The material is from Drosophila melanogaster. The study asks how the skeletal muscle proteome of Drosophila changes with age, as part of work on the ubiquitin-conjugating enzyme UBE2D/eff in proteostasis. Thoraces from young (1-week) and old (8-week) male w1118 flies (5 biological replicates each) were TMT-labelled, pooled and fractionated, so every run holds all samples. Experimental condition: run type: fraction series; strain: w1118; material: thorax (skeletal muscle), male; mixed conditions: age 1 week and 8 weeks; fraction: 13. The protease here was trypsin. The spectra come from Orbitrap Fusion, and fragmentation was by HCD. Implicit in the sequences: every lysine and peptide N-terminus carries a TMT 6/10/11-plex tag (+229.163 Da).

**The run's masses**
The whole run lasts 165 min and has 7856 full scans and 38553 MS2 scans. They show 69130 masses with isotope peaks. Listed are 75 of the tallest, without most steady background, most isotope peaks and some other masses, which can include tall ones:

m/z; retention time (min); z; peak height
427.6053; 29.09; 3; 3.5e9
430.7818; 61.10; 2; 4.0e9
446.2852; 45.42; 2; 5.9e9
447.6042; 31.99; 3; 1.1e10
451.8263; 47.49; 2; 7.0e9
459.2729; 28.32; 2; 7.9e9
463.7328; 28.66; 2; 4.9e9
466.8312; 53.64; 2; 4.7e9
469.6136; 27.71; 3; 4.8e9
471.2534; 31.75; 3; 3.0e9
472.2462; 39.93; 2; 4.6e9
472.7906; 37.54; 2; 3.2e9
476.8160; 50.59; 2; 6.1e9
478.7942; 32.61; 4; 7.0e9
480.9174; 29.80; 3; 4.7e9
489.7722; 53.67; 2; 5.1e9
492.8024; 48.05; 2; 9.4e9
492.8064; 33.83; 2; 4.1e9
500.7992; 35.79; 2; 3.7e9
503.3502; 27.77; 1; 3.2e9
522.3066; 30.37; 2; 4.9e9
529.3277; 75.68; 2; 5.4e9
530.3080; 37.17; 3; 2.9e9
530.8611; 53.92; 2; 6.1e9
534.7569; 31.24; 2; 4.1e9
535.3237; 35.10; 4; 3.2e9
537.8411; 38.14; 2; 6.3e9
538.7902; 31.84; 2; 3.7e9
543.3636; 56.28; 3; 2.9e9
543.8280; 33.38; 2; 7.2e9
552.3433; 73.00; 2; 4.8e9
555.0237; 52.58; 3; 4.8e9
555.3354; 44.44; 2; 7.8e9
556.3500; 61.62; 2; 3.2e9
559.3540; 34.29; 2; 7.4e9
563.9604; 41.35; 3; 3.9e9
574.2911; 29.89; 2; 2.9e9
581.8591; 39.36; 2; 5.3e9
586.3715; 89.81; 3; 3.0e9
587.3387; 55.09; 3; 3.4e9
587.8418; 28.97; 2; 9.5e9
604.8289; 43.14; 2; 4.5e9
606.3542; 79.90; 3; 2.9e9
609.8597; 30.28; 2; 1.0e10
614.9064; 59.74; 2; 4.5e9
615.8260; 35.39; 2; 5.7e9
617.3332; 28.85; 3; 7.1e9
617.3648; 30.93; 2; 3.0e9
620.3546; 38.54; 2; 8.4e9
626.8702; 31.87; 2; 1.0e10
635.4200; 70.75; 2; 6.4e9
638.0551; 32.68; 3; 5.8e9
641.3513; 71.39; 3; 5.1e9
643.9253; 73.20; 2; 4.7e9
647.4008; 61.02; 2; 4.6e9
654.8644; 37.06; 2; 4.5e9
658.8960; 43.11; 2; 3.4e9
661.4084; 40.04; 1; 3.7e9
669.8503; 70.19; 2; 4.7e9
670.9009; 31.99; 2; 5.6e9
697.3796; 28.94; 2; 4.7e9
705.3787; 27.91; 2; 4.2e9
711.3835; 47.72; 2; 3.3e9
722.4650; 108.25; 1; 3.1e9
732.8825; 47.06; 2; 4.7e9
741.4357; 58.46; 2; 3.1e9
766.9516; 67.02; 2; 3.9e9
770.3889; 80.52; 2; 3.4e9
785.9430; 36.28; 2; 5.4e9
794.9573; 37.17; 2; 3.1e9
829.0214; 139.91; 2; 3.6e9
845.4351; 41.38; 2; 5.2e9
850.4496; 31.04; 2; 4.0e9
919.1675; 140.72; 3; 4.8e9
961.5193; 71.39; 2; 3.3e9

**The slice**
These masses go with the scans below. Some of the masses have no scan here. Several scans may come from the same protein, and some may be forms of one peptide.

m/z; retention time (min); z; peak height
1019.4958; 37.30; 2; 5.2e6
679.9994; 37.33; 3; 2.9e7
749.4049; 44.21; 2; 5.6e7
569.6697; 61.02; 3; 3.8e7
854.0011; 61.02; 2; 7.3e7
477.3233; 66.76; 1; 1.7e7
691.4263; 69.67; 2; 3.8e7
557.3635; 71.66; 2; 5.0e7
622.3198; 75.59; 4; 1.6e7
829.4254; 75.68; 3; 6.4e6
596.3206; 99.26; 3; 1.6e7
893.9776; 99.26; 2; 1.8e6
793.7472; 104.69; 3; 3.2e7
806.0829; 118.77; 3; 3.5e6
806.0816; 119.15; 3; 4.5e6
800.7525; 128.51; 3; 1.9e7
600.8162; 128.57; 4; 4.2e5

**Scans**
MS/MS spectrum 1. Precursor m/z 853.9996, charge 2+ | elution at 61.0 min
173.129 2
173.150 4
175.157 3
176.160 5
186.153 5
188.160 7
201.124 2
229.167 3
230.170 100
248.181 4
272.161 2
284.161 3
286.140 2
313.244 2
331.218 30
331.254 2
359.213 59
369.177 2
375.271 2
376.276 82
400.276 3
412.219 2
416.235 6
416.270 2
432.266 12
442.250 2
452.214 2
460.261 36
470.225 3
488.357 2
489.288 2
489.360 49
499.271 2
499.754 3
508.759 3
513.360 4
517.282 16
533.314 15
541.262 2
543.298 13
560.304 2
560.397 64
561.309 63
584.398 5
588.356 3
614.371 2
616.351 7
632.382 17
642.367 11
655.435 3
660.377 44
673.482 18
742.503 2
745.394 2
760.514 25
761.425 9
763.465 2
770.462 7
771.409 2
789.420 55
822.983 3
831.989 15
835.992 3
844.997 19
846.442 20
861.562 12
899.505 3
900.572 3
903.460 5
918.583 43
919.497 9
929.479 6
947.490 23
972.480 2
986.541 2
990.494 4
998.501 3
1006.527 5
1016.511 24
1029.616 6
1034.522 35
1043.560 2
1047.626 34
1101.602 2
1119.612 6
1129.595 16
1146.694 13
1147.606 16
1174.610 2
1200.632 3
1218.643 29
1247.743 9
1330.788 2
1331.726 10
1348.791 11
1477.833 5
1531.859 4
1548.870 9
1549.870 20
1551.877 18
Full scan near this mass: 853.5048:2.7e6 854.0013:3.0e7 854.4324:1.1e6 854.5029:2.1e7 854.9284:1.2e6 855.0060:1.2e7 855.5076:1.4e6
Proposed sequence: ETTVEGTSIALK
Estimated confidence: 99%
Fragment matches: {"TV-CO internal": 173.129, "TV internal": 201.124, "intact tag": 230.170, "SIA internal": 272.161, "VEG internal": 286.140, "a1": 331.218, "b1": 359.213, "y1": 376.276, "a2": 432.266, "b2-H2O": 442.250, "b2": 460.261, "y2": 489.360, "a3": 533.314, "b3-H2O": 543.298, "y3": 560.397, "b3": 561.309, "a4": 632.382, "b4-H2O": 642.367, "b4": 660.377, "y4": 673.482, "y5-H2O": 742.503, "y5": 760.514, "a5": 761.425, "b5-H2O": 771.409, "b5": 789.420, "precursor-H2O²⁺": 844.997, "b6": 846.442, "y6": 861.562, "y7-H2O": 900.572, "y7": 918.583, "a7": 919.497, "b7-H2O": 929.479, "b7": 947.490, "a8": 1006.527, "b8-H2O": 1016.511, "y8-H2O": 1029.616, "b8": 1034.522, "y8": 1047.626, "a9": 1119.612, "b9-H2O": 1129.595, "y9": 1146.694, "b9": 1147.606, "b10-H2O": 1200.632, "b10": 1218.643, "y10": 1247.743, "y11-H2O": 1330.788, "b11": 1331.726, "y11": 1348.791}

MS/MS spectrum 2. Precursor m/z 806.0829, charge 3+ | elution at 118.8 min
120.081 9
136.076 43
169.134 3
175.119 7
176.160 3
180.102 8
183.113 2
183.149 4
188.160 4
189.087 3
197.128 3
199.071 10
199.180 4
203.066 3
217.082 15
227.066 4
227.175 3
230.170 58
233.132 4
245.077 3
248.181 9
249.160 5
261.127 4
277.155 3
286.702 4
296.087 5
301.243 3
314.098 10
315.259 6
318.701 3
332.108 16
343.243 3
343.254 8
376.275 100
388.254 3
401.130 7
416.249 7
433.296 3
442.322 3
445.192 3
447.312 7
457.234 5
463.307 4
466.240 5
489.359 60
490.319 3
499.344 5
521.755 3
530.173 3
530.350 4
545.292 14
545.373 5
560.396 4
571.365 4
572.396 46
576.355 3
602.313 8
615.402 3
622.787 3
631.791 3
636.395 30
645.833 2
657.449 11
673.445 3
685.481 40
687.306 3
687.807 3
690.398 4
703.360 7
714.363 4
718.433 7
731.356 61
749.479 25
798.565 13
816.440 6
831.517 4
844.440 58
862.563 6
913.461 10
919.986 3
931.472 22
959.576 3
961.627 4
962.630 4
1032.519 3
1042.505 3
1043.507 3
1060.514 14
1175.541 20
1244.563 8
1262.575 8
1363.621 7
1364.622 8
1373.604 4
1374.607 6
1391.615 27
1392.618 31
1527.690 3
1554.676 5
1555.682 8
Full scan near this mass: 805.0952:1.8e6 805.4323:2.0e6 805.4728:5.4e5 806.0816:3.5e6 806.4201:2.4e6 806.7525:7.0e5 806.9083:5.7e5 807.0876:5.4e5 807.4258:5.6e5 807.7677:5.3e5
Proposed sequence: WEGEISEDSEYLLM(+15.99)IK
Estimated confidence: 99%
Fragment matches: {"Imm-Y": 136.076, "SE-CO internal": 189.087, "SE-H2O internal": 199.071, "LL-CO internal": 199.180, "DS internal": 203.066, "SE internal": 217.082, "ED-H2O internal": 227.066, "LL internal": 227.175, "intact tag": 230.170, "LM(+15.99)-CO internal": 233.132, "ED internal": 245.077, "YL-CO internal": 249.160, "LM(+15.99) internal": 261.127, "YL internal": 277.155, "y3-CH4SO²⁺": 286.702, "SED-H2O internal": 314.098, "y3²⁺": 318.701, "SED internal": 332.108, "y1": 376.275, "a1": 388.254, "b1": 416.249, "ISED internal": 445.192, "y2": 489.359, "b2": 545.292, "y3-CH4SO": 572.396, "b3": 602.313, "y3": 636.395, "y4-CH4SO": 685.481, "a4": 703.360, "b4": 731.356, "y4": 749.479, "y5-CH4SO": 798.565, "a5": 816.440, "b5": 844.440, "y5": 862.563, "b6-H2O": 913.461, "b6": 931.472, "y6-CH4SO": 961.627, "y6-CH4SO 13C": 962.630, "a7": 1032.519, "b7-H2O": 1042.505, "b7-H2O 13C": 1043.507, "b7": 1060.514, "b8": 1175.541, "b9-H2O": 1244.563, "b9": 1262.575, "a10": 1363.621, "a10 13C": 1364.622, "b10-H2O": 1373.604, "b10-H2O 13C": 1374.607, "b10": 1391.615, "b10 13C": 1392.618, "b11": 1554.676, "b11 13C": 1555.682}

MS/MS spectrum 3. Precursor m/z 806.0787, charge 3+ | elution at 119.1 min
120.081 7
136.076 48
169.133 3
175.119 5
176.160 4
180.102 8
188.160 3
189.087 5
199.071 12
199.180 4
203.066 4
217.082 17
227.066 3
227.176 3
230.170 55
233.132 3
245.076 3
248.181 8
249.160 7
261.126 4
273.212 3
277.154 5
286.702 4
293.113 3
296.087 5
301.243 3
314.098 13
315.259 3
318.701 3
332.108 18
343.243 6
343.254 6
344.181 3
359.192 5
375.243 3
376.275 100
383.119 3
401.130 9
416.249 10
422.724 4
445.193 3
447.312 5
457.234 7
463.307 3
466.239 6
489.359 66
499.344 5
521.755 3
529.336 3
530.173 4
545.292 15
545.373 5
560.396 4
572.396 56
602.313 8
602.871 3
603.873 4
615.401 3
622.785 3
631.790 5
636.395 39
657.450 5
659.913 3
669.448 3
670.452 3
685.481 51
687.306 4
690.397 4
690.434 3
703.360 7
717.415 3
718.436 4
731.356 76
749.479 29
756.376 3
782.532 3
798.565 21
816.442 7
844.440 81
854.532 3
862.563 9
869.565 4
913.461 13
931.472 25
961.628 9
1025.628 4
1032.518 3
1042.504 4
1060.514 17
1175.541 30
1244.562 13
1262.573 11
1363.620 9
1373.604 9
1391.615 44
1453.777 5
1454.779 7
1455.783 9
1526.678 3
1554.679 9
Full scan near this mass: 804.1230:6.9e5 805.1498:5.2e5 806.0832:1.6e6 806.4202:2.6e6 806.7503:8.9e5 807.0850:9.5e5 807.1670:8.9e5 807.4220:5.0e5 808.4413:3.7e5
The same precursor as scan 2 and at about the same time. The peaks in common include scan 2's b10, b11, y1, y2, y3, y3²⁺, y4 and y5.
Proposed sequence: WEGEISEDSEYLLM(+15.99)IK
Estimated confidence: 90%
Fragment matches: {"Imm-Y": 136.076, "SE-CO internal": 189.087, "SE-H2O internal": 199.071, "LL-CO internal": 199.180, "DS internal": 203.066, "SE internal": 217.082, "ED-H2O internal": 227.066, "LL internal": 227.176, "intact tag": 230.170, "LM(+15.99)-CO internal": 233.132, "ED internal": 245.076, "YL-CO internal": 249.160, "LM(+15.99) internal": 261.126, "YL internal": 277.154, "y3-CH4SO²⁺": 286.702, "EY internal": 293.113, "SED-H2O internal": 314.098, "y3²⁺": 318.701, "SED internal": 332.108, "y4-CH4SO²⁺": 343.243, "y4²⁺": 375.243, "y1": 376.275, "b1": 416.249, "ISED internal": 445.193, "y2": 489.359, "b2": 545.292, "y3-CH4SO": 572.396, "b3": 602.313, "y3": 636.395, "y4-CH4SO": 685.481, "a4": 703.360, "b4": 731.356, "y4": 749.479, "y5-CH4SO": 798.565, "a5": 816.442, "b5": 844.440, "y5": 862.563, "b6-H2O": 913.461, "b6": 931.472, "y6-CH4SO": 961.628, "y6": 1025.628, "a7": 1032.518, "b7-H2O": 1042.504, "b7": 1060.514, "b8": 1175.541, "b9-H2O": 1244.562, "b9": 1262.573, "a10": 1363.620, "b10-H2O": 1373.604, "b10": 1391.615, "a11": 1526.678, "b11": 1554.679}

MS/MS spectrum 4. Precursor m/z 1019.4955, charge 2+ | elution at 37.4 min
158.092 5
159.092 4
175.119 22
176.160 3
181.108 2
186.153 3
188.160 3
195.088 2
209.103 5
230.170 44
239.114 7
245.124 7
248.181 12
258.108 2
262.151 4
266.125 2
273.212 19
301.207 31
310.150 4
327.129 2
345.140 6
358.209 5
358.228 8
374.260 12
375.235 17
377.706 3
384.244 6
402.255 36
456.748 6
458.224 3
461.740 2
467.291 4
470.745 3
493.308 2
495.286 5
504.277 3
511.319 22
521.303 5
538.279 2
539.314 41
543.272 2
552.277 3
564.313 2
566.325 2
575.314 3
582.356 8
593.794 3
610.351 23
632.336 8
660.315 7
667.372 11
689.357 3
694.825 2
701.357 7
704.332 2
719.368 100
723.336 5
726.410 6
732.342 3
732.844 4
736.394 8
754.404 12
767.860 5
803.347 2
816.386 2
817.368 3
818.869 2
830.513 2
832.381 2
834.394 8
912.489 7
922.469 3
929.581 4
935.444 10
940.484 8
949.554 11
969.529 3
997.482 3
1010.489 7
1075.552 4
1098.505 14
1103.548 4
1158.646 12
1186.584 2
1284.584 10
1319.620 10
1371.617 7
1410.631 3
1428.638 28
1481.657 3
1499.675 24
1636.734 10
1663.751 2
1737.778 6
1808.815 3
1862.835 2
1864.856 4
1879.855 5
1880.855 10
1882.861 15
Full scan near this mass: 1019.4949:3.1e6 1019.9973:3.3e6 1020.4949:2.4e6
Proposed sequence: ATHAGSWYTDSGAELSR
Estimated confidence: 99%
Fragment matches: {"y1-NH3": 158.092, "Imm-W": 159.092, "y1": 175.119, "HA-CO internal": 181.108, "HA internal": 209.103, "intact tag": 230.170, "TH internal": 239.114, "y2-NH3": 245.124, "GAE internal": 258.108, "y2": 262.151, "HAG internal": 266.125, "a1": 273.212, "b1": 301.207, "THA internal": 310.150, "SGAE internal": 345.140, "y3-NH3": 358.209, "a2": 374.260, "y3": 375.235, "b2-H2O": 384.244, "b2": 402.255, "y4": 504.277, "a3": 511.319, "b3-H2O": 521.303, "b3": 539.314, "b8-H2O²⁺": 543.272, "b8²⁺": 552.277, "y5": 575.314, "a4": 582.356, "b9-H2O²⁺": 593.794, "b4": 610.351, "y6": 632.336, "b10²⁺": 660.315, "b5": 667.372, "b11-H2O²⁺": 694.825, "y7-H2O": 701.357, "y7": 719.368, "b12-H2O²⁺": 723.336, "a6": 726.410, "b12²⁺": 732.342, "b12²⁺ 13C": 732.844, "b6-H2O": 736.394, "b6": 754.404, "b13²⁺": 767.860, "y8-H2O": 816.386, "y8-NH3": 817.368, "y15²⁺": 818.869, "b14²⁺": 832.381, "y8": 834.394, "a7": 912.489, "b7-H2O": 922.469, "y9": 935.444, "b7": 940.484, "precursor-H2O²⁺": 1010.489, "a8": 1075.552, "y10": 1098.505, "b8": 1103.548, "b9-H2O": 1186.584, "y11": 1284.584, "b10": 1319.620, "y12": 1371.617, "y13-H2O": 1410.631, "y13": 1428.638, "y14-H2O": 1481.657, "y14": 1499.675, "y15": 1636.734, "b14": 1663.751, "y16": 1737.778}

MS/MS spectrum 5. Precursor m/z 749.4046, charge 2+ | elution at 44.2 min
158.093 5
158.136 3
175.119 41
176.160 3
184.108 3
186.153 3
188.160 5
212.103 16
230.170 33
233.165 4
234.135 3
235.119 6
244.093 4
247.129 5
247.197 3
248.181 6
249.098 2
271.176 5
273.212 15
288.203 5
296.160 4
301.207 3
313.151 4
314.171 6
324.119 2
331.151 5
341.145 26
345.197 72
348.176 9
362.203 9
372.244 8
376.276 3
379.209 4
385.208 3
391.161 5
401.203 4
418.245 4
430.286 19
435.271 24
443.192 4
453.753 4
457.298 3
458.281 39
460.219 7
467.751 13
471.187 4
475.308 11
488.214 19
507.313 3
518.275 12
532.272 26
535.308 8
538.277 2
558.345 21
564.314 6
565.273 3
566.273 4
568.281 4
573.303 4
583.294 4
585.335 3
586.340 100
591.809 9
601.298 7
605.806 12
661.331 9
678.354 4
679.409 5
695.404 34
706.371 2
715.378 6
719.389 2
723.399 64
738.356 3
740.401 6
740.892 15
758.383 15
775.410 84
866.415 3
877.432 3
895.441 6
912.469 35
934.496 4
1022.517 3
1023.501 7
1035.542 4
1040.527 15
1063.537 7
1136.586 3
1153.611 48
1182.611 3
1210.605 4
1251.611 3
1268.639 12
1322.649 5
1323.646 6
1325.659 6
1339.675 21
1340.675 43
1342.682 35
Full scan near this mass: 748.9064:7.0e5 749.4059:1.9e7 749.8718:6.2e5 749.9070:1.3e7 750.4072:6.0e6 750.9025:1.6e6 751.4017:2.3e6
Proposed sequence: DLQHPNEFLR
Estimated confidence: 99%
Fragment matches: {"y1-NH3": 158.093, "y1": 175.119, "PN-CO internal": 184.108, "PN internal": 212.103, "intact tag": 230.170, "HP internal": 235.119, "NE internal": 244.093, "y2-NH3": 271.176, "y2": 288.203, "PNE internal": 341.145, "b1": 345.197, "LQH internal": 379.209, "NEF internal": 391.161, "y3-NH3": 418.245, "a2": 430.286, "y3": 435.271, "b2": 458.281, "b6²⁺": 467.751, "PNEF internal": 488.214, "b7²⁺": 532.272, "a3": 558.345, "y4": 564.314, "b3": 586.340, "PNEFL internal": 601.298, "b8²⁺": 605.806, "y5-NH3": 661.331, "y5": 678.354, "a4": 695.404, "b4-NH3": 706.371, "b4": 723.399, "precursor-H2O²⁺": 740.401, "precursor-NH3²⁺": 740.892, "y6-NH3": 758.383, "y6": 775.410, "y7-NH3": 895.441, "y7": 912.469, "b6": 934.496, "y8-H2O": 1022.517, "y8-NH3": 1023.501, "a7": 1035.542, "y8": 1040.527, "b7": 1063.537, "y9-NH3": 1136.586, "y9": 1153.611, "a8": 1182.611, "b8": 1210.605}

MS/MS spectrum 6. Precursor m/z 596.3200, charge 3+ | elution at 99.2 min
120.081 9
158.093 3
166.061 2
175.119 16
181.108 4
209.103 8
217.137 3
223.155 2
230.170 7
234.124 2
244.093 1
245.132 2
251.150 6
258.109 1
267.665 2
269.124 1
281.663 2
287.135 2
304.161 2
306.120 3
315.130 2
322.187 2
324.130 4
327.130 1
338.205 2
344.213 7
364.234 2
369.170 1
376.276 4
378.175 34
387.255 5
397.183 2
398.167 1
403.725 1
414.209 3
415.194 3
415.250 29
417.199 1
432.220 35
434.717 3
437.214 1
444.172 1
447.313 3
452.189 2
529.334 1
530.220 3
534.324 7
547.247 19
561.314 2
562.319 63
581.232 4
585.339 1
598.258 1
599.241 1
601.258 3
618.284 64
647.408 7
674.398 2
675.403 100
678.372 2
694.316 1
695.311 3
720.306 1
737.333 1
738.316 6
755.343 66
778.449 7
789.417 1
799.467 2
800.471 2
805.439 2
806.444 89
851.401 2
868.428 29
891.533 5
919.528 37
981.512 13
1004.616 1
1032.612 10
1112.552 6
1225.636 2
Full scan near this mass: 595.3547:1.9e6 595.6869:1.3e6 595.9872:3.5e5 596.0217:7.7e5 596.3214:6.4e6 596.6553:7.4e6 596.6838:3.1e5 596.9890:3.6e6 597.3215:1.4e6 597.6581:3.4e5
Proposed sequence: NAFLMLLHADQER
Estimated confidence: 99%
Fragment matches: {"Imm-F": 120.081, "y1-NH3": 158.093, "y1": 175.119, "HA-CO internal": 181.108, "HA internal": 209.103, "LM-CO internal": 217.137, "LH-CO internal": 223.155, "intact tag": 230.170, "DQ internal": 244.093, "LM internal": 245.132, "LH internal": 251.150, "QE internal": 258.109, "y2-NH3": 287.135, "y2": 304.161, "ADQ internal": 315.130, "LHA internal": 322.187, "HAD internal": 324.130, "b1": 344.213, "LLH internal": 364.234, "y6-H2O²⁺": 369.170, "y6²⁺": 378.175, "a2": 387.255, "y3-H2O": 414.209, "y3-NH3": 415.194, "b2": 415.250, "y3": 432.220, "y7²⁺": 434.717, "LHAD internal": 437.214, "ADQE internal": 444.172, "HADQ internal": 452.189, "y4-NH3": 530.220, "a3": 534.324, "y4": 547.247, "b3": 562.319, "b8²⁺": 585.339, "y5-NH3": 601.258, "y5": 618.284, "a4": 647.408, "b4": 675.403, "b10²⁺": 678.372, "y6-H2O": 737.333, "y6-NH3": 738.316, "y6": 755.343, "a5": 778.449, "b5-NH3": 789.417, "b5": 806.444, "y7-NH3": 851.401, "y7": 868.428, "a6": 891.533, "b6": 919.528, "y8": 981.512, "a7": 1004.616, "b7": 1032.612, "y9": 1112.552, "y10": 1225.636}

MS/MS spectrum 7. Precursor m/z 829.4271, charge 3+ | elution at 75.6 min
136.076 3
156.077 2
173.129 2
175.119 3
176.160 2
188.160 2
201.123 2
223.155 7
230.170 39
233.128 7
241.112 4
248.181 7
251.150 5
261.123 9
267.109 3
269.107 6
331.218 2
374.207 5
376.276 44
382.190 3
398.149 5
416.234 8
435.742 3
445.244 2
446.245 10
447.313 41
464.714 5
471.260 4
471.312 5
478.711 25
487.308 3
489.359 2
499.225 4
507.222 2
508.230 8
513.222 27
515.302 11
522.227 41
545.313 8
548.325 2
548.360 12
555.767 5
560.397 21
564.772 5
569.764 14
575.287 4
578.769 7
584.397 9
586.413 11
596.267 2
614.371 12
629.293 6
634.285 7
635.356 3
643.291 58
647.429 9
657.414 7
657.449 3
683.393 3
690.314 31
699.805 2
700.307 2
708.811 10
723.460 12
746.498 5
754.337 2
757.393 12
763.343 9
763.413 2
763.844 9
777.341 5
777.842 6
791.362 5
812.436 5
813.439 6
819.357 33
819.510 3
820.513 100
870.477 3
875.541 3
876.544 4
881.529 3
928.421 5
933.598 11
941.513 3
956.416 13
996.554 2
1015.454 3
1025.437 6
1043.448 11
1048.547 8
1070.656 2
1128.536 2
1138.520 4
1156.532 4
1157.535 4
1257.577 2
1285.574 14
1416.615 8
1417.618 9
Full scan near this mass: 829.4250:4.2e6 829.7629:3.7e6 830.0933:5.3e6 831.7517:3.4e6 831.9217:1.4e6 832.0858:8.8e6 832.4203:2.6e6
Proposed sequence: TDEDEHSIEMHLPYIAK
Estimated confidence: 99%
Fragment matches: {"Imm-Y": 136.076, "SI-CO internal": 173.129, "SI internal": 201.123, "HL-CO internal": 223.155, "intact tag": 230.170, "PY-CO internal": 233.128, "MH-CO internal": 241.112, "HL internal": 251.150, "PY internal": 261.123, "EH internal": 267.109, "MH internal": 269.107, "b1": 331.218, "LPY internal": 374.207, "y1": 376.276, "MHL internal": 382.190, "EMH internal": 398.149, "PYIA internal": 445.244, "b2": 446.245, "y2": 447.313, "b6²⁺": 478.711, "b7-H2O²⁺": 513.222, "b7²⁺": 522.227, "y3": 560.397, "b8-H2O²⁺": 569.764, "b3": 575.287, "b8²⁺": 578.769, "b9-H2O²⁺": 634.285, "b9²⁺": 643.291, "b4": 690.314, "b10-H2O²⁺": 699.805, "b10-H2O²⁺ 13C": 700.307, "b10²⁺": 708.811, "y4": 723.460, "b11²⁺": 777.341, "b11²⁺ 13C": 777.842, "a5": 791.362, "b5": 819.357, "y5": 820.513, "a6": 928.421, "y6": 933.598, "b6": 956.416, "a7": 1015.454, "b7-H2O": 1025.437, "b7": 1043.448, "y7": 1070.656, "a8": 1128.536, "b8-H2O": 1138.520, "b8": 1156.532, "b8 13C": 1157.535, "a9": 1257.577, "b9": 1285.574, "b10": 1416.615, "b10 13C": 1417.618}

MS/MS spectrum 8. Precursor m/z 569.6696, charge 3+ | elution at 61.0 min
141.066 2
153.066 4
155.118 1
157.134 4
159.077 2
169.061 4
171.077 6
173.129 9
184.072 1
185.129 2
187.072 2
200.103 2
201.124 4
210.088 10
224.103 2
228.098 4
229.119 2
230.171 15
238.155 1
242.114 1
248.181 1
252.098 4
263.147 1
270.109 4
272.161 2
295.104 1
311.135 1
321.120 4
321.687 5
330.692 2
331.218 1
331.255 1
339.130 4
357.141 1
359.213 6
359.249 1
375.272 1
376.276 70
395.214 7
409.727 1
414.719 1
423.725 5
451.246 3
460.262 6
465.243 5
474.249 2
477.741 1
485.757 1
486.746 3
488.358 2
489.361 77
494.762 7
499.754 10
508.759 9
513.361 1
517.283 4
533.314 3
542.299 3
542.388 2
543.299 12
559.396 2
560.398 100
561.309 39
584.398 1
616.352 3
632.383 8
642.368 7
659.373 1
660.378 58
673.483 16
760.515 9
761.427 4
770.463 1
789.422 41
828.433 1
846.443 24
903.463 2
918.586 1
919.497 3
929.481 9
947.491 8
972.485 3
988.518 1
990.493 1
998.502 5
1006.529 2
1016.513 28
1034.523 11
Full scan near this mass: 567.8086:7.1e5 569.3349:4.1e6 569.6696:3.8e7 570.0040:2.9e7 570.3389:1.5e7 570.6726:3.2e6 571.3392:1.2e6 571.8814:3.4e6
Same neutral mass as scan 1, at another charge and at about the same time. Shared peaks include that scan's b7, b8, y1, y2, y3, y4, y5 and y7.
Proposed sequence: ETTVEGTSIALK
Estimated confidence: 99%
Fragment matches: {"GT-H2O internal": 141.066, "IA-CO internal": 157.134, "GT internal": 159.077, "EG-H2O internal": 169.061, "TV-CO internal": 173.129, "IA internal": 185.129, "EG internal": 187.072, "TV internal": 201.124, "VE internal": 229.119, "intact tag": 230.171, "SIA internal": 272.161, "a1": 331.218, "b1": 359.213, "y1-NH3": 359.249, "y1": 376.276, "b2": 460.262, "y2": 489.361, "a3": 533.314, "y3-H2O": 542.388, "b3-H2O": 543.299, "y3": 560.398, "b3": 561.309, "a4": 632.383, "b4-H2O": 642.368, "b4": 660.378, "y4": 673.483, "y5": 760.515, "a5": 761.427, "b5": 789.422, "b6-H2O": 828.433, "b6": 846.443, "y7": 918.586, "a7": 919.497, "b7-H2O": 929.481, "b7": 947.491, "a8": 1006.529, "b8-H2O": 1016.513, "b8": 1034.523}

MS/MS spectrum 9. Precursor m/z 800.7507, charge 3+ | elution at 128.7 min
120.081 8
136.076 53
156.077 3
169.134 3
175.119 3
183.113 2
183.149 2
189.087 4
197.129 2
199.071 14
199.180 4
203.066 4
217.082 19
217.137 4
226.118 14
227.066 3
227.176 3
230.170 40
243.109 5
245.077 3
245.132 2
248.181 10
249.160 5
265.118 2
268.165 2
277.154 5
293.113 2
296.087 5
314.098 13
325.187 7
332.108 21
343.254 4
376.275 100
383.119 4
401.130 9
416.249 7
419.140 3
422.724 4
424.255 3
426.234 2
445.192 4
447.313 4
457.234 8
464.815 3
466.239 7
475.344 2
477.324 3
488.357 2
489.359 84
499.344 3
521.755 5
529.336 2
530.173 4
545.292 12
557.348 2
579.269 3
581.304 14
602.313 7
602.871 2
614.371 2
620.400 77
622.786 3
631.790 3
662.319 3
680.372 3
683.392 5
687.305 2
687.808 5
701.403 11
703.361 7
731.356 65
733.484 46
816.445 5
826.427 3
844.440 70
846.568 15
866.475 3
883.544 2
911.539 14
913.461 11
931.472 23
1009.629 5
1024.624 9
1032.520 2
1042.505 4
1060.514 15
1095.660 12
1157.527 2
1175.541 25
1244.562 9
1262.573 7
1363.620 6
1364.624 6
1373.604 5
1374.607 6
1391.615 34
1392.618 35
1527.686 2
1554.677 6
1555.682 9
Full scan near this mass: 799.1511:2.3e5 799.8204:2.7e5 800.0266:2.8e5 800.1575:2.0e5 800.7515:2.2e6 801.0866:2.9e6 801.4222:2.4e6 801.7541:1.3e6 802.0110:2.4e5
Relative to scan 3, this peptide measures about 15.98 Da lighter. The peaks in common include scan 3's b6, b7, b8, b9, b10, b11, y1 and y2. Shifted by that mass: that scan's y3 to 620.400, y4 to 733.484, y5 to 846.568, y6 to 1009.629.
Proposed sequence: WEGEISEDSEYLLMIK
Estimated confidence: 99%
Fragment matches: {"Imm-Y": 136.076, "SE-CO internal": 189.087, "SE-H2O internal": 199.071, "LL-CO internal": 199.180, "DS internal": 203.066, "SE internal": 217.082, "LM-CO internal": 217.137, "ED-H2O internal": 227.066, "LL internal": 227.176, "intact tag": 230.170, "ED internal": 245.077, "LM internal": 245.132, "YL-CO internal": 249.160, "EY-CO internal": 265.118, "YL internal": 277.154, "EY internal": 293.113, "SED-H2O internal": 314.098, "SED internal": 332.108, "y1": 376.275, "b1": 416.249, "SEDS internal": 419.140, "ISED internal": 445.192, "y2": 489.359, "b2": 545.292, "b3": 602.313, "y3": 620.400, "a4": 703.361, "b4": 731.356, "y4": 733.484, "a5": 816.445, "b5-H2O": 826.427, "b5": 844.440, "y5": 846.568, "b6-H2O": 913.461, "b6": 931.472, "y6": 1009.629, "a7": 1032.520, "b7-H2O": 1042.505, "b7": 1060.514, "b8-H2O": 1157.527, "b8": 1175.541, "b9-H2O": 1244.562, "b9": 1262.573, "a10": 1363.620, "a10 13C": 1364.624, "b10-H2O": 1373.604, "b10-H2O 13C": 1374.607, "b10": 1391.615, "b10 13C": 1392.618, "b11": 1554.677, "b11 13C": 1555.682}

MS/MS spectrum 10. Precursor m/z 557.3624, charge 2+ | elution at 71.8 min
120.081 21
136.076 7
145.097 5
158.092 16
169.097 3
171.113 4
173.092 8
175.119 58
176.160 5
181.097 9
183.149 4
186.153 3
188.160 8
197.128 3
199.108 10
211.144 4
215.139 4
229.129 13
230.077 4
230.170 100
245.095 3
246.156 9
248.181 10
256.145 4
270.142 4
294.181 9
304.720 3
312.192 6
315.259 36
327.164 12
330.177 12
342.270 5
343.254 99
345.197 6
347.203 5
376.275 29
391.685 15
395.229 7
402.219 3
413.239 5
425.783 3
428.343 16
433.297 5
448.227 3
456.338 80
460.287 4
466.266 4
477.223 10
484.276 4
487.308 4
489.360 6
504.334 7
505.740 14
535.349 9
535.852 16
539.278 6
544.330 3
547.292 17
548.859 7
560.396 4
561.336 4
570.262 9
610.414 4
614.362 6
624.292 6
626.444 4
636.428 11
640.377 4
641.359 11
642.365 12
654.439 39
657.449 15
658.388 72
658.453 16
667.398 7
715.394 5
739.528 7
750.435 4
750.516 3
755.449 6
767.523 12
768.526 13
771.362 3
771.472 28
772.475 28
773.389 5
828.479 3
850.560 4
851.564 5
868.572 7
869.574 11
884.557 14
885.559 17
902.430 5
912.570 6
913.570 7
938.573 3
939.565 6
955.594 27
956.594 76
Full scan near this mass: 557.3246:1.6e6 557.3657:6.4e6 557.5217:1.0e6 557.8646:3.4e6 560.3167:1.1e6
Proposed sequence: LIPTITAR
Estimated confidence: 55%
Next best: LIPTLTAR [40%]
Mass alone cannot separate the I and L versions.
Fragment matches for the first candidate: {"TA-CO internal": 145.097, "y1-NH3": 158.092, "PT-CO internal": 171.113, "TA internal": 173.092, "y1": 175.119, "PT-H2O internal": 181.097, "IP-CO internal": 183.149, "TI-H2O internal": 197.128, "PT internal": 199.108, "IP internal": 211.144, "TI internal": 215.139, "y2-NH3": 229.129, "intact tag": 230.170, "y2": 246.156, "IPT-H2O internal": 294.181, "IPT internal": 312.192, "a1": 315.259, "y3-NH3": 330.177, "b1": 343.254, "y3": 347.203, "PTIT internal": 413.239, "a2": 428.343, "b2": 456.338, "y4": 460.287, "PTITA internal": 484.276, "y5": 561.336, "a4": 626.444, "b4-H2O": 636.428, "y6-H2O": 640.377, "y6-NH3": 641.359, "b4": 654.439, "y6": 658.388, "a5": 739.528, "b5": 767.523, "y7": 771.472, "y7 13C": 772.475, "b6-H2O": 850.560, "b6": 868.572}

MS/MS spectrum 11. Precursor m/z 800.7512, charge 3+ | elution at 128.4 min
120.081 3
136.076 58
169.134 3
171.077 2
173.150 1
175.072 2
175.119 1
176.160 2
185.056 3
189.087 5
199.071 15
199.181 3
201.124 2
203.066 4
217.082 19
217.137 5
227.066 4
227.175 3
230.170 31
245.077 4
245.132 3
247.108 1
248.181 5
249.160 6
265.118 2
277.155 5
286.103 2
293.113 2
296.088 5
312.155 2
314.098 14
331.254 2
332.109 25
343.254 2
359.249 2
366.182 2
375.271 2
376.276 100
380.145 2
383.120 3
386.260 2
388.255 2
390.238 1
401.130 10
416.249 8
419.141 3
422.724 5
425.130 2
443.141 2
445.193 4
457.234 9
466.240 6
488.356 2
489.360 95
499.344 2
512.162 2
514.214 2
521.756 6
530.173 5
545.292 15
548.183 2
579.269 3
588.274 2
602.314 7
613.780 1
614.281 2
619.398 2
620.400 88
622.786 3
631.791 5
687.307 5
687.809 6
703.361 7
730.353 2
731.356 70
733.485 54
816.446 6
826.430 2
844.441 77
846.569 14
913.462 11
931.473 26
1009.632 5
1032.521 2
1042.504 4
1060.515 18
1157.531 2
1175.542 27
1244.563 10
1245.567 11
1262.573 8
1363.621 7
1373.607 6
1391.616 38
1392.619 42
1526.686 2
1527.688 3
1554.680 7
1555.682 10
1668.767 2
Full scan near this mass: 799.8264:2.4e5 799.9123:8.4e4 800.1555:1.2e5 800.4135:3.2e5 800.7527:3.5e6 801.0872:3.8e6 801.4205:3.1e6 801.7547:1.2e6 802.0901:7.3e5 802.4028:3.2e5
Same precursor as scan 9 and at about the same time. Shared peaks include scan 9's b10, b11, y1, y2, y3, y4, y5 and y6.
Proposed sequence: WEGEISEDSEYLLMIK
Estimated confidence: 99%
Fragment matches: {"Imm-Y": 136.076, "DS-CO internal": 175.072, "DS-H2O internal": 185.056, "SE-CO internal": 189.087, "SE-H2O internal": 199.071, "LL-CO internal": 199.181, "IS internal": 201.124, "DS internal": 203.066, "SE internal": 217.082, "LM-CO internal": 217.137, "ED-H2O internal": 227.066, "LL internal": 227.175, "intact tag": 230.170, "ED internal": 245.077, "LM internal": 245.132, "YL-CO internal": 249.160, "EY-CO internal": 265.118, "YL internal": 277.155, "EY internal": 293.113, "SED-H2O internal": 314.098, "SED internal": 332.109, "y1-NH3": 359.249, "y1": 376.276, "SEY internal": 380.145, "a1": 388.255, "YLL internal": 390.238, "b1": 416.249, "SEDS internal": 419.141, "ISED internal": 445.193, "y2": 489.360, "b2": 545.292, "b3": 602.314, "y3": 620.400, "a4": 703.361, "b4": 731.356, "y4": 733.485, "a5": 816.446, "b5-H2O": 826.430, "b5": 844.441, "y5": 846.569, "b6-H2O": 913.462, "b6": 931.473, "y6": 1009.632, "a7": 1032.521, "b7-H2O": 1042.504, "b7": 1060.515, "b8-H2O": 1157.531, "b8": 1175.542, "b9-H2O": 1244.563, "b9-H2O 13C": 1245.567, "b9": 1262.573, "a10": 1363.621, "b10-H2O": 1373.607, "b10": 1391.616, "b10 13C": 1392.619, "a11": 1526.686, "a11 13C": 1527.688, "b11": 1554.680, "b11 13C": 1555.682}

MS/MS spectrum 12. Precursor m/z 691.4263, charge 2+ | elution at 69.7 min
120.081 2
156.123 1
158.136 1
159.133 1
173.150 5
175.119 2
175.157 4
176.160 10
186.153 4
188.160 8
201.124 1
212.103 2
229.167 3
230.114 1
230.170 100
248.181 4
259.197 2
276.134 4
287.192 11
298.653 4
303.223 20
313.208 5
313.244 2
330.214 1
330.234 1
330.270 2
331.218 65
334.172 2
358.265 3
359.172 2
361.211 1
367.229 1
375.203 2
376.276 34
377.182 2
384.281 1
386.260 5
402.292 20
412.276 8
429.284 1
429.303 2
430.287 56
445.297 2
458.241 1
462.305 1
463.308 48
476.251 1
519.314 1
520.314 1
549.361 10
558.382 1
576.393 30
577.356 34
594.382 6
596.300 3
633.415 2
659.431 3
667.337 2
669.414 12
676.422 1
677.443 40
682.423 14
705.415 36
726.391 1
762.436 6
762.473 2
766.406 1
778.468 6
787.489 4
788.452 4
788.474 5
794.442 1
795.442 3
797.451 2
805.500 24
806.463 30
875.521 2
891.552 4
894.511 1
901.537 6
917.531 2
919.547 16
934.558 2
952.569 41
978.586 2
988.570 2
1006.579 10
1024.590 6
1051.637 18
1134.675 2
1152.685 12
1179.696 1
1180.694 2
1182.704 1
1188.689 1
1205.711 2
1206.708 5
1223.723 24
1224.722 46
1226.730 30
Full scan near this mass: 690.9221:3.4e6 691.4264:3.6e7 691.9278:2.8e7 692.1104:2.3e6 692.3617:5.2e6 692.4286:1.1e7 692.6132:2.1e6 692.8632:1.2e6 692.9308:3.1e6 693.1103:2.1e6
Proposed sequence: TVFQTLSK
Estimated confidence: 99%
Fragment matches: {"Imm-F": 120.081, "LS internal": 201.124, "QT-H2O internal": 212.103, "QT internal": 230.114, "intact tag": 230.170, "FQ internal": 276.134, "a1": 303.223, "b1": 331.218, "y1-H2O": 358.265, "FQT-H2O internal": 359.172, "VFQ internal": 375.203, "y1": 376.276, "FQT internal": 377.182, "a2": 402.292, "b2-H2O": 412.276, "b2": 430.287, "y2-H2O": 445.297, "y2": 463.308, "VFQT internal": 476.251, "a3": 549.361, "y3-H2O": 558.382, "y3": 576.393, "b3": 577.356, "y4-H2O": 659.431, "y4": 677.443, "precursor-H2O²⁺": 682.423, "b4": 705.415, "a5": 778.468, "y5-H2O": 787.489, "b5-H2O": 788.452, "y5-NH3": 788.474, "y5": 805.500, "b5": 806.463, "a6": 891.552, "b6-H2O": 901.537, "b6": 919.547, "y6-H2O": 934.558, "y6": 952.569, "a7": 978.586, "b7-H2O": 988.570, "b7": 1006.579, "y7": 1051.637}

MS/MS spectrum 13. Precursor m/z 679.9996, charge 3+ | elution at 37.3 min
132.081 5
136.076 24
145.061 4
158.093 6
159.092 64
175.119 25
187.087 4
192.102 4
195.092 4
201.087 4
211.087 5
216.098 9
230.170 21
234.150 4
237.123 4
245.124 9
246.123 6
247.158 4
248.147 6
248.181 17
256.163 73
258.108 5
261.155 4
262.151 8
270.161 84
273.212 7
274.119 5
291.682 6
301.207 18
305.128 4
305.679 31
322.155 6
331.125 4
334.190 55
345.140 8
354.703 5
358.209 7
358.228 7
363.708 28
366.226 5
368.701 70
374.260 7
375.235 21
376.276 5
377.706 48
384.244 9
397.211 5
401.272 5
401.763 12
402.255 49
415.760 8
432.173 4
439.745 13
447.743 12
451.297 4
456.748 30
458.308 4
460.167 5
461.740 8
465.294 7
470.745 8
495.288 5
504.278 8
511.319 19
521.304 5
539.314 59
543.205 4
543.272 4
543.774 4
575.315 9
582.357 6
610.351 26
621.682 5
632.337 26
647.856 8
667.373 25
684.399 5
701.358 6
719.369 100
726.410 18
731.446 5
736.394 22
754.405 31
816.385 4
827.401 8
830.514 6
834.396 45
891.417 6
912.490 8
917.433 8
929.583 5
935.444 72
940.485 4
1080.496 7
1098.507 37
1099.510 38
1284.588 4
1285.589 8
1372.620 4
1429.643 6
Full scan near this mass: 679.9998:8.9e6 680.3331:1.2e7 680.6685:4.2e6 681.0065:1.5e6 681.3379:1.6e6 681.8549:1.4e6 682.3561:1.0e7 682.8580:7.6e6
Same neutral mass as scan 4, in a different charge state and at about the same time. Recurring here: scan 4's y4, y5, y6, y7, y8, y9, y10 and y11.
Proposed sequence: ATHAGSWYTDSGAELSR
Estimated confidence: 99%
Fragment matches: {"Imm-Y": 136.076, "GS internal": 145.061, "y1-NH3": 158.093, "Imm-W": 159.092, "y1": 175.119, "AE internal": 201.087, "AGS internal": 216.098, "intact tag": 230.170, "y2-NH3": 245.124, "SW-CO internal": 246.123, "GAE internal": 258.108, "b3-H2O²⁺": 261.155, "y2": 262.151, "b3²⁺": 270.161, "a1": 273.212, "SW internal": 274.119, "b1": 301.207, "b4²⁺": 305.679, "DSGA internal": 331.125, "b5²⁺": 334.190, "SGAE internal": 345.140, "y3-NH3": 358.209, "b6-H2O²⁺": 368.701, "a2": 374.260, "y3": 375.235, "b6²⁺": 377.706, "b2-H2O": 384.244, "b2": 402.255, "b7-H2O²⁺": 461.740, "b7²⁺": 470.745, "y4": 504.278, "a3": 511.319, "b3-H2O": 521.304, "b3": 539.314, "b8-H2O²⁺": 543.272, "b8-H2O²⁺ 13C": 543.774, "y5": 575.315, "a4": 582.357, "b4": 610.351, "y6": 632.337, "b5": 667.373, "y7-H2O": 701.358, "y7": 719.369, "a6": 726.410, "b6-H2O": 736.394, "b6": 754.405, "y8-H2O": 816.385, "y8": 834.396, "a7": 912.490, "y9-H2O": 917.433, "y9": 935.444, "b7": 940.485, "y10-H2O": 1080.496, "y10": 1098.507, "y10 13C": 1099.510, "y11": 1284.588}

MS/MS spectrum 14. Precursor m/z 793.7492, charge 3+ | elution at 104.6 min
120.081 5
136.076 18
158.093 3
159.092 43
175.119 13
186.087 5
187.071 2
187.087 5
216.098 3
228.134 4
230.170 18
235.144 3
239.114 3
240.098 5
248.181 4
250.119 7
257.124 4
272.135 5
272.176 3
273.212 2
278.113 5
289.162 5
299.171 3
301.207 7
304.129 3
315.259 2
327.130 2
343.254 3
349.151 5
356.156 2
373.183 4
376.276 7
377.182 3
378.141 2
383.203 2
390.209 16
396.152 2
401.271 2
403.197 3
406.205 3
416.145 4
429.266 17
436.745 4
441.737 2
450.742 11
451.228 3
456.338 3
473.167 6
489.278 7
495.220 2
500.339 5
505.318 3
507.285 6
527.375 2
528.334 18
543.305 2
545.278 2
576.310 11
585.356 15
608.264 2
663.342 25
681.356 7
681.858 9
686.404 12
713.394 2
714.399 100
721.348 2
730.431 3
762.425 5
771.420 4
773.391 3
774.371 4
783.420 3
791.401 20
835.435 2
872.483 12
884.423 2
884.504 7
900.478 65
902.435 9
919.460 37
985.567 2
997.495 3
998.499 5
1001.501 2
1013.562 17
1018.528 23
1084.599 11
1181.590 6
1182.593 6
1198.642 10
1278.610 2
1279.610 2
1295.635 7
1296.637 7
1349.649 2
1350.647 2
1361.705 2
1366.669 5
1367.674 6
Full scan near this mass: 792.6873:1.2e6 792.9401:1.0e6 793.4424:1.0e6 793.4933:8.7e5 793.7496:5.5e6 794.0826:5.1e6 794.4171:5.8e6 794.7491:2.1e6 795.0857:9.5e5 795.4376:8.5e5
Proposed sequence: AQVGEWLANYVQQSSVTNR
Estimated confidence: 99%
Fragment matches: {"Imm-Y": 136.076, "y1-NH3": 158.093, "Imm-W": 159.092, "y1": 175.119, "AN internal": 186.087, "GE internal": 187.071, "QS internal": 216.098, "QV internal": 228.134, "intact tag": 230.170, "NY-CO internal": 250.119, "QQ internal": 257.124, "y2-NH3": 272.135, "a1": 273.212, "NY internal": 278.113, "y2": 289.162, "LAN internal": 299.171, "b1": 301.207, "ANY internal": 349.151, "y3-NH3": 373.183, "NYV internal": 377.182, "y3": 390.209, "a2": 401.271, "b2": 429.266, "y8-H2O²⁺": 451.228, "y4": 489.278, "a3": 500.339, "b3": 528.334, "y5": 576.310, "b4": 585.356, "y6": 663.342, "a5": 686.404, "b5": 714.399, "y7-H2O": 773.391, "y7-NH3": 774.371, "y7": 791.401, "a6": 872.483, "b6": 900.478, "y8-NH3": 902.435, "y8": 919.460, "a7": 985.567, "y9-NH3": 1001.501, "b7": 1013.562, "y9": 1018.528, "b8": 1084.599, "y10": 1181.590, "y10 13C": 1182.593, "b9": 1198.642, "y11-NH3": 1278.610, "y11-NH3 13C": 1279.610, "y11": 1295.635, "y11 13C": 1296.637, "y12-NH3": 1349.649, "y12-NH3 13C": 1350.647, "b10": 1361.705, "y12": 1366.669, "y12 13C": 1367.674}

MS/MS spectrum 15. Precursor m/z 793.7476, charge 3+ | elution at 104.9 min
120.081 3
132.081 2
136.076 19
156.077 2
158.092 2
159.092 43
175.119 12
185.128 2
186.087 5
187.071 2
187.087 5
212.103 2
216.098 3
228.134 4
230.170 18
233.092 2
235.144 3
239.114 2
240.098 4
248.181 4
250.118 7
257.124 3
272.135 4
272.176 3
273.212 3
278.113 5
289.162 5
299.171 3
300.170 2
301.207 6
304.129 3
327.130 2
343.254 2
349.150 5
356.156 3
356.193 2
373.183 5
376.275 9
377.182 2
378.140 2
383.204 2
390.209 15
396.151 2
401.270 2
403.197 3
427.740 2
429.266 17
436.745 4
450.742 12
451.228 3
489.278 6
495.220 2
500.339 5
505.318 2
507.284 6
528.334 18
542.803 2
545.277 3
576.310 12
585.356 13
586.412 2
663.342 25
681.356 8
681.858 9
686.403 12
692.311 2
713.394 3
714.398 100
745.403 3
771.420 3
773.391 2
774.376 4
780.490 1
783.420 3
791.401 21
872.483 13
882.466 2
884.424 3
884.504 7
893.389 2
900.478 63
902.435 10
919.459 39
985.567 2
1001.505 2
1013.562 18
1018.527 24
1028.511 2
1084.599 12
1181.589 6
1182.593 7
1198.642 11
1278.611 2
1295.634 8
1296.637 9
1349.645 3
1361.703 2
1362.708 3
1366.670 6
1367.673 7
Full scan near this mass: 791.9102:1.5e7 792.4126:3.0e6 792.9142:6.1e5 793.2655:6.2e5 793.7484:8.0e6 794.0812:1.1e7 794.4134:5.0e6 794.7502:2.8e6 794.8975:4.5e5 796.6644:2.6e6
Same precursor as scan 14 and at about the same time. The peaks in common include scan 14's y5, y6, y7, y8, y9, y10, y11 and y12.
Proposed sequence: AQVGEWLANYVQQSSVTNR
Estimated confidence: 99%
Fragment matches: {"Imm-Y": 136.076, "y1-NH3": 158.092, "Imm-W": 159.092, "y1": 175.119, "LA internal": 185.128, "AN internal": 186.087, "GE internal": 187.071, "QS internal": 216.098, "QV internal": 228.134, "intact tag": 230.170, "NY-CO internal": 250.118, "QQ internal": 257.124, "y2-NH3": 272.135, "WL-CO internal": 272.176, "a1": 273.212, "NY internal": 278.113, "y2": 289.162, "LAN internal": 299.171, "WL internal": 300.170, "b1": 301.207, "ANY internal": 349.150, "VQQ internal": 356.193, "y3-NH3": 373.183, "NYV internal": 377.182, "y3": 390.209, "a2": 401.270, "b2": 429.266, "y8-H2O²⁺": 451.228, "y4": 489.278, "a3": 500.339, "b3": 528.334, "y5": 576.310, "b4": 585.356, "y6": 663.342, "a5": 686.403, "b5": 714.398, "y7-H2O": 773.391, "y7-NH3": 774.376, "y7": 791.401, "a6": 872.483, "b6-H2O": 882.466, "b6": 900.478, "y8-NH3": 902.435, "y8": 919.459, "a7": 985.567, "y9-NH3": 1001.505, "b7": 1013.562, "y9": 1018.527, "b8": 1084.599, "y10": 1181.589, "y10 13C": 1182.593, "b9": 1198.642, "y11-NH3": 1278.611, "y11": 1295.634, "y11 13C": 1296.637, "y12-NH3": 1349.645, "b10": 1361.703, "b10 13C": 1362.708, "y12": 1366.670, "y12 13C": 1367.673}

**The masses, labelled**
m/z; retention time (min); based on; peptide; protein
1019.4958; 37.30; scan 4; ATHAGSWYTDSGAELSR; dMEMO
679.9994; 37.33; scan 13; ATHAGSWYTDSGAELSR; dMEMO
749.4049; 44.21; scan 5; DLQHPNEFLR; betaCOP
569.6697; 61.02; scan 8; ETTVEGTSIALK; glutamyl aminopeptidase (C7LAE2)
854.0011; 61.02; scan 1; ETTVEGTSIALK; glutamyl aminopeptidase (C7LAE2)
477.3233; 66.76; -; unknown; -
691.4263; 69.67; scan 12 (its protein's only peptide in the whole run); TVFQTLSK; PP2C (rests on one peptide)
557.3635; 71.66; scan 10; LIPTITAR (I or L uncertain); glutamyl aminopeptidase (C7LAE2)
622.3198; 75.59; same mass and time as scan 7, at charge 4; TDEDEHSIEMHLPYIAK; dMEMO
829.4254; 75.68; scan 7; TDEDEHSIEMHLPYIAK; dMEMO
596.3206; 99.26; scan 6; NAFLMLLHADQER; betaCOP
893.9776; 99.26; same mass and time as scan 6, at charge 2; NAFLMLLHADQER; betaCOP
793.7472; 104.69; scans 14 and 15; AQVGEWLANYVQQSSVTNR; glutamyl aminopeptidase (C7LAE2)
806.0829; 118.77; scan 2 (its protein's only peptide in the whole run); WEGEISEDSEYLLM(+15.99)IK; GM24986p (Q8MSE7) (rests on one peptide)
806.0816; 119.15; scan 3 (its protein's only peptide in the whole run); WEGEISEDSEYLLM(+15.99)IK; GM24986p (Q8MSE7) (rests on one peptide)
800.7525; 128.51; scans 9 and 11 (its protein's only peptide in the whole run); WEGEISEDSEYLLMIK; GM24986p (Q8MSE7) (rests on one peptide)
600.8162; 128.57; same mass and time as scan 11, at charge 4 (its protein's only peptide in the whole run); WEGEISEDSEYLLMIK; GM24986p (Q8MSE7) (rests on one peptide)

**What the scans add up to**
- Scans 1, 8, 10, 14 and 15: 3 peptides of glutamyl aminopeptidase (CG32473-RC, C7LAE2). These scans cover residues 352-363, 952-959 and 1005-1023 of its 1025 residues.
- Scans 4, 7 and 13: 2 peptides of Protein MEMO1 (dMEMO, Q9VG04). These scans cover residues 6-22 and 122-138 of its 295 residues.
- Scans 5 and 6: 2 peptides of Coatomer subunit beta (betaCOP, P45437). These scans cover residues 106-115 and 190-202 of its 964 residues.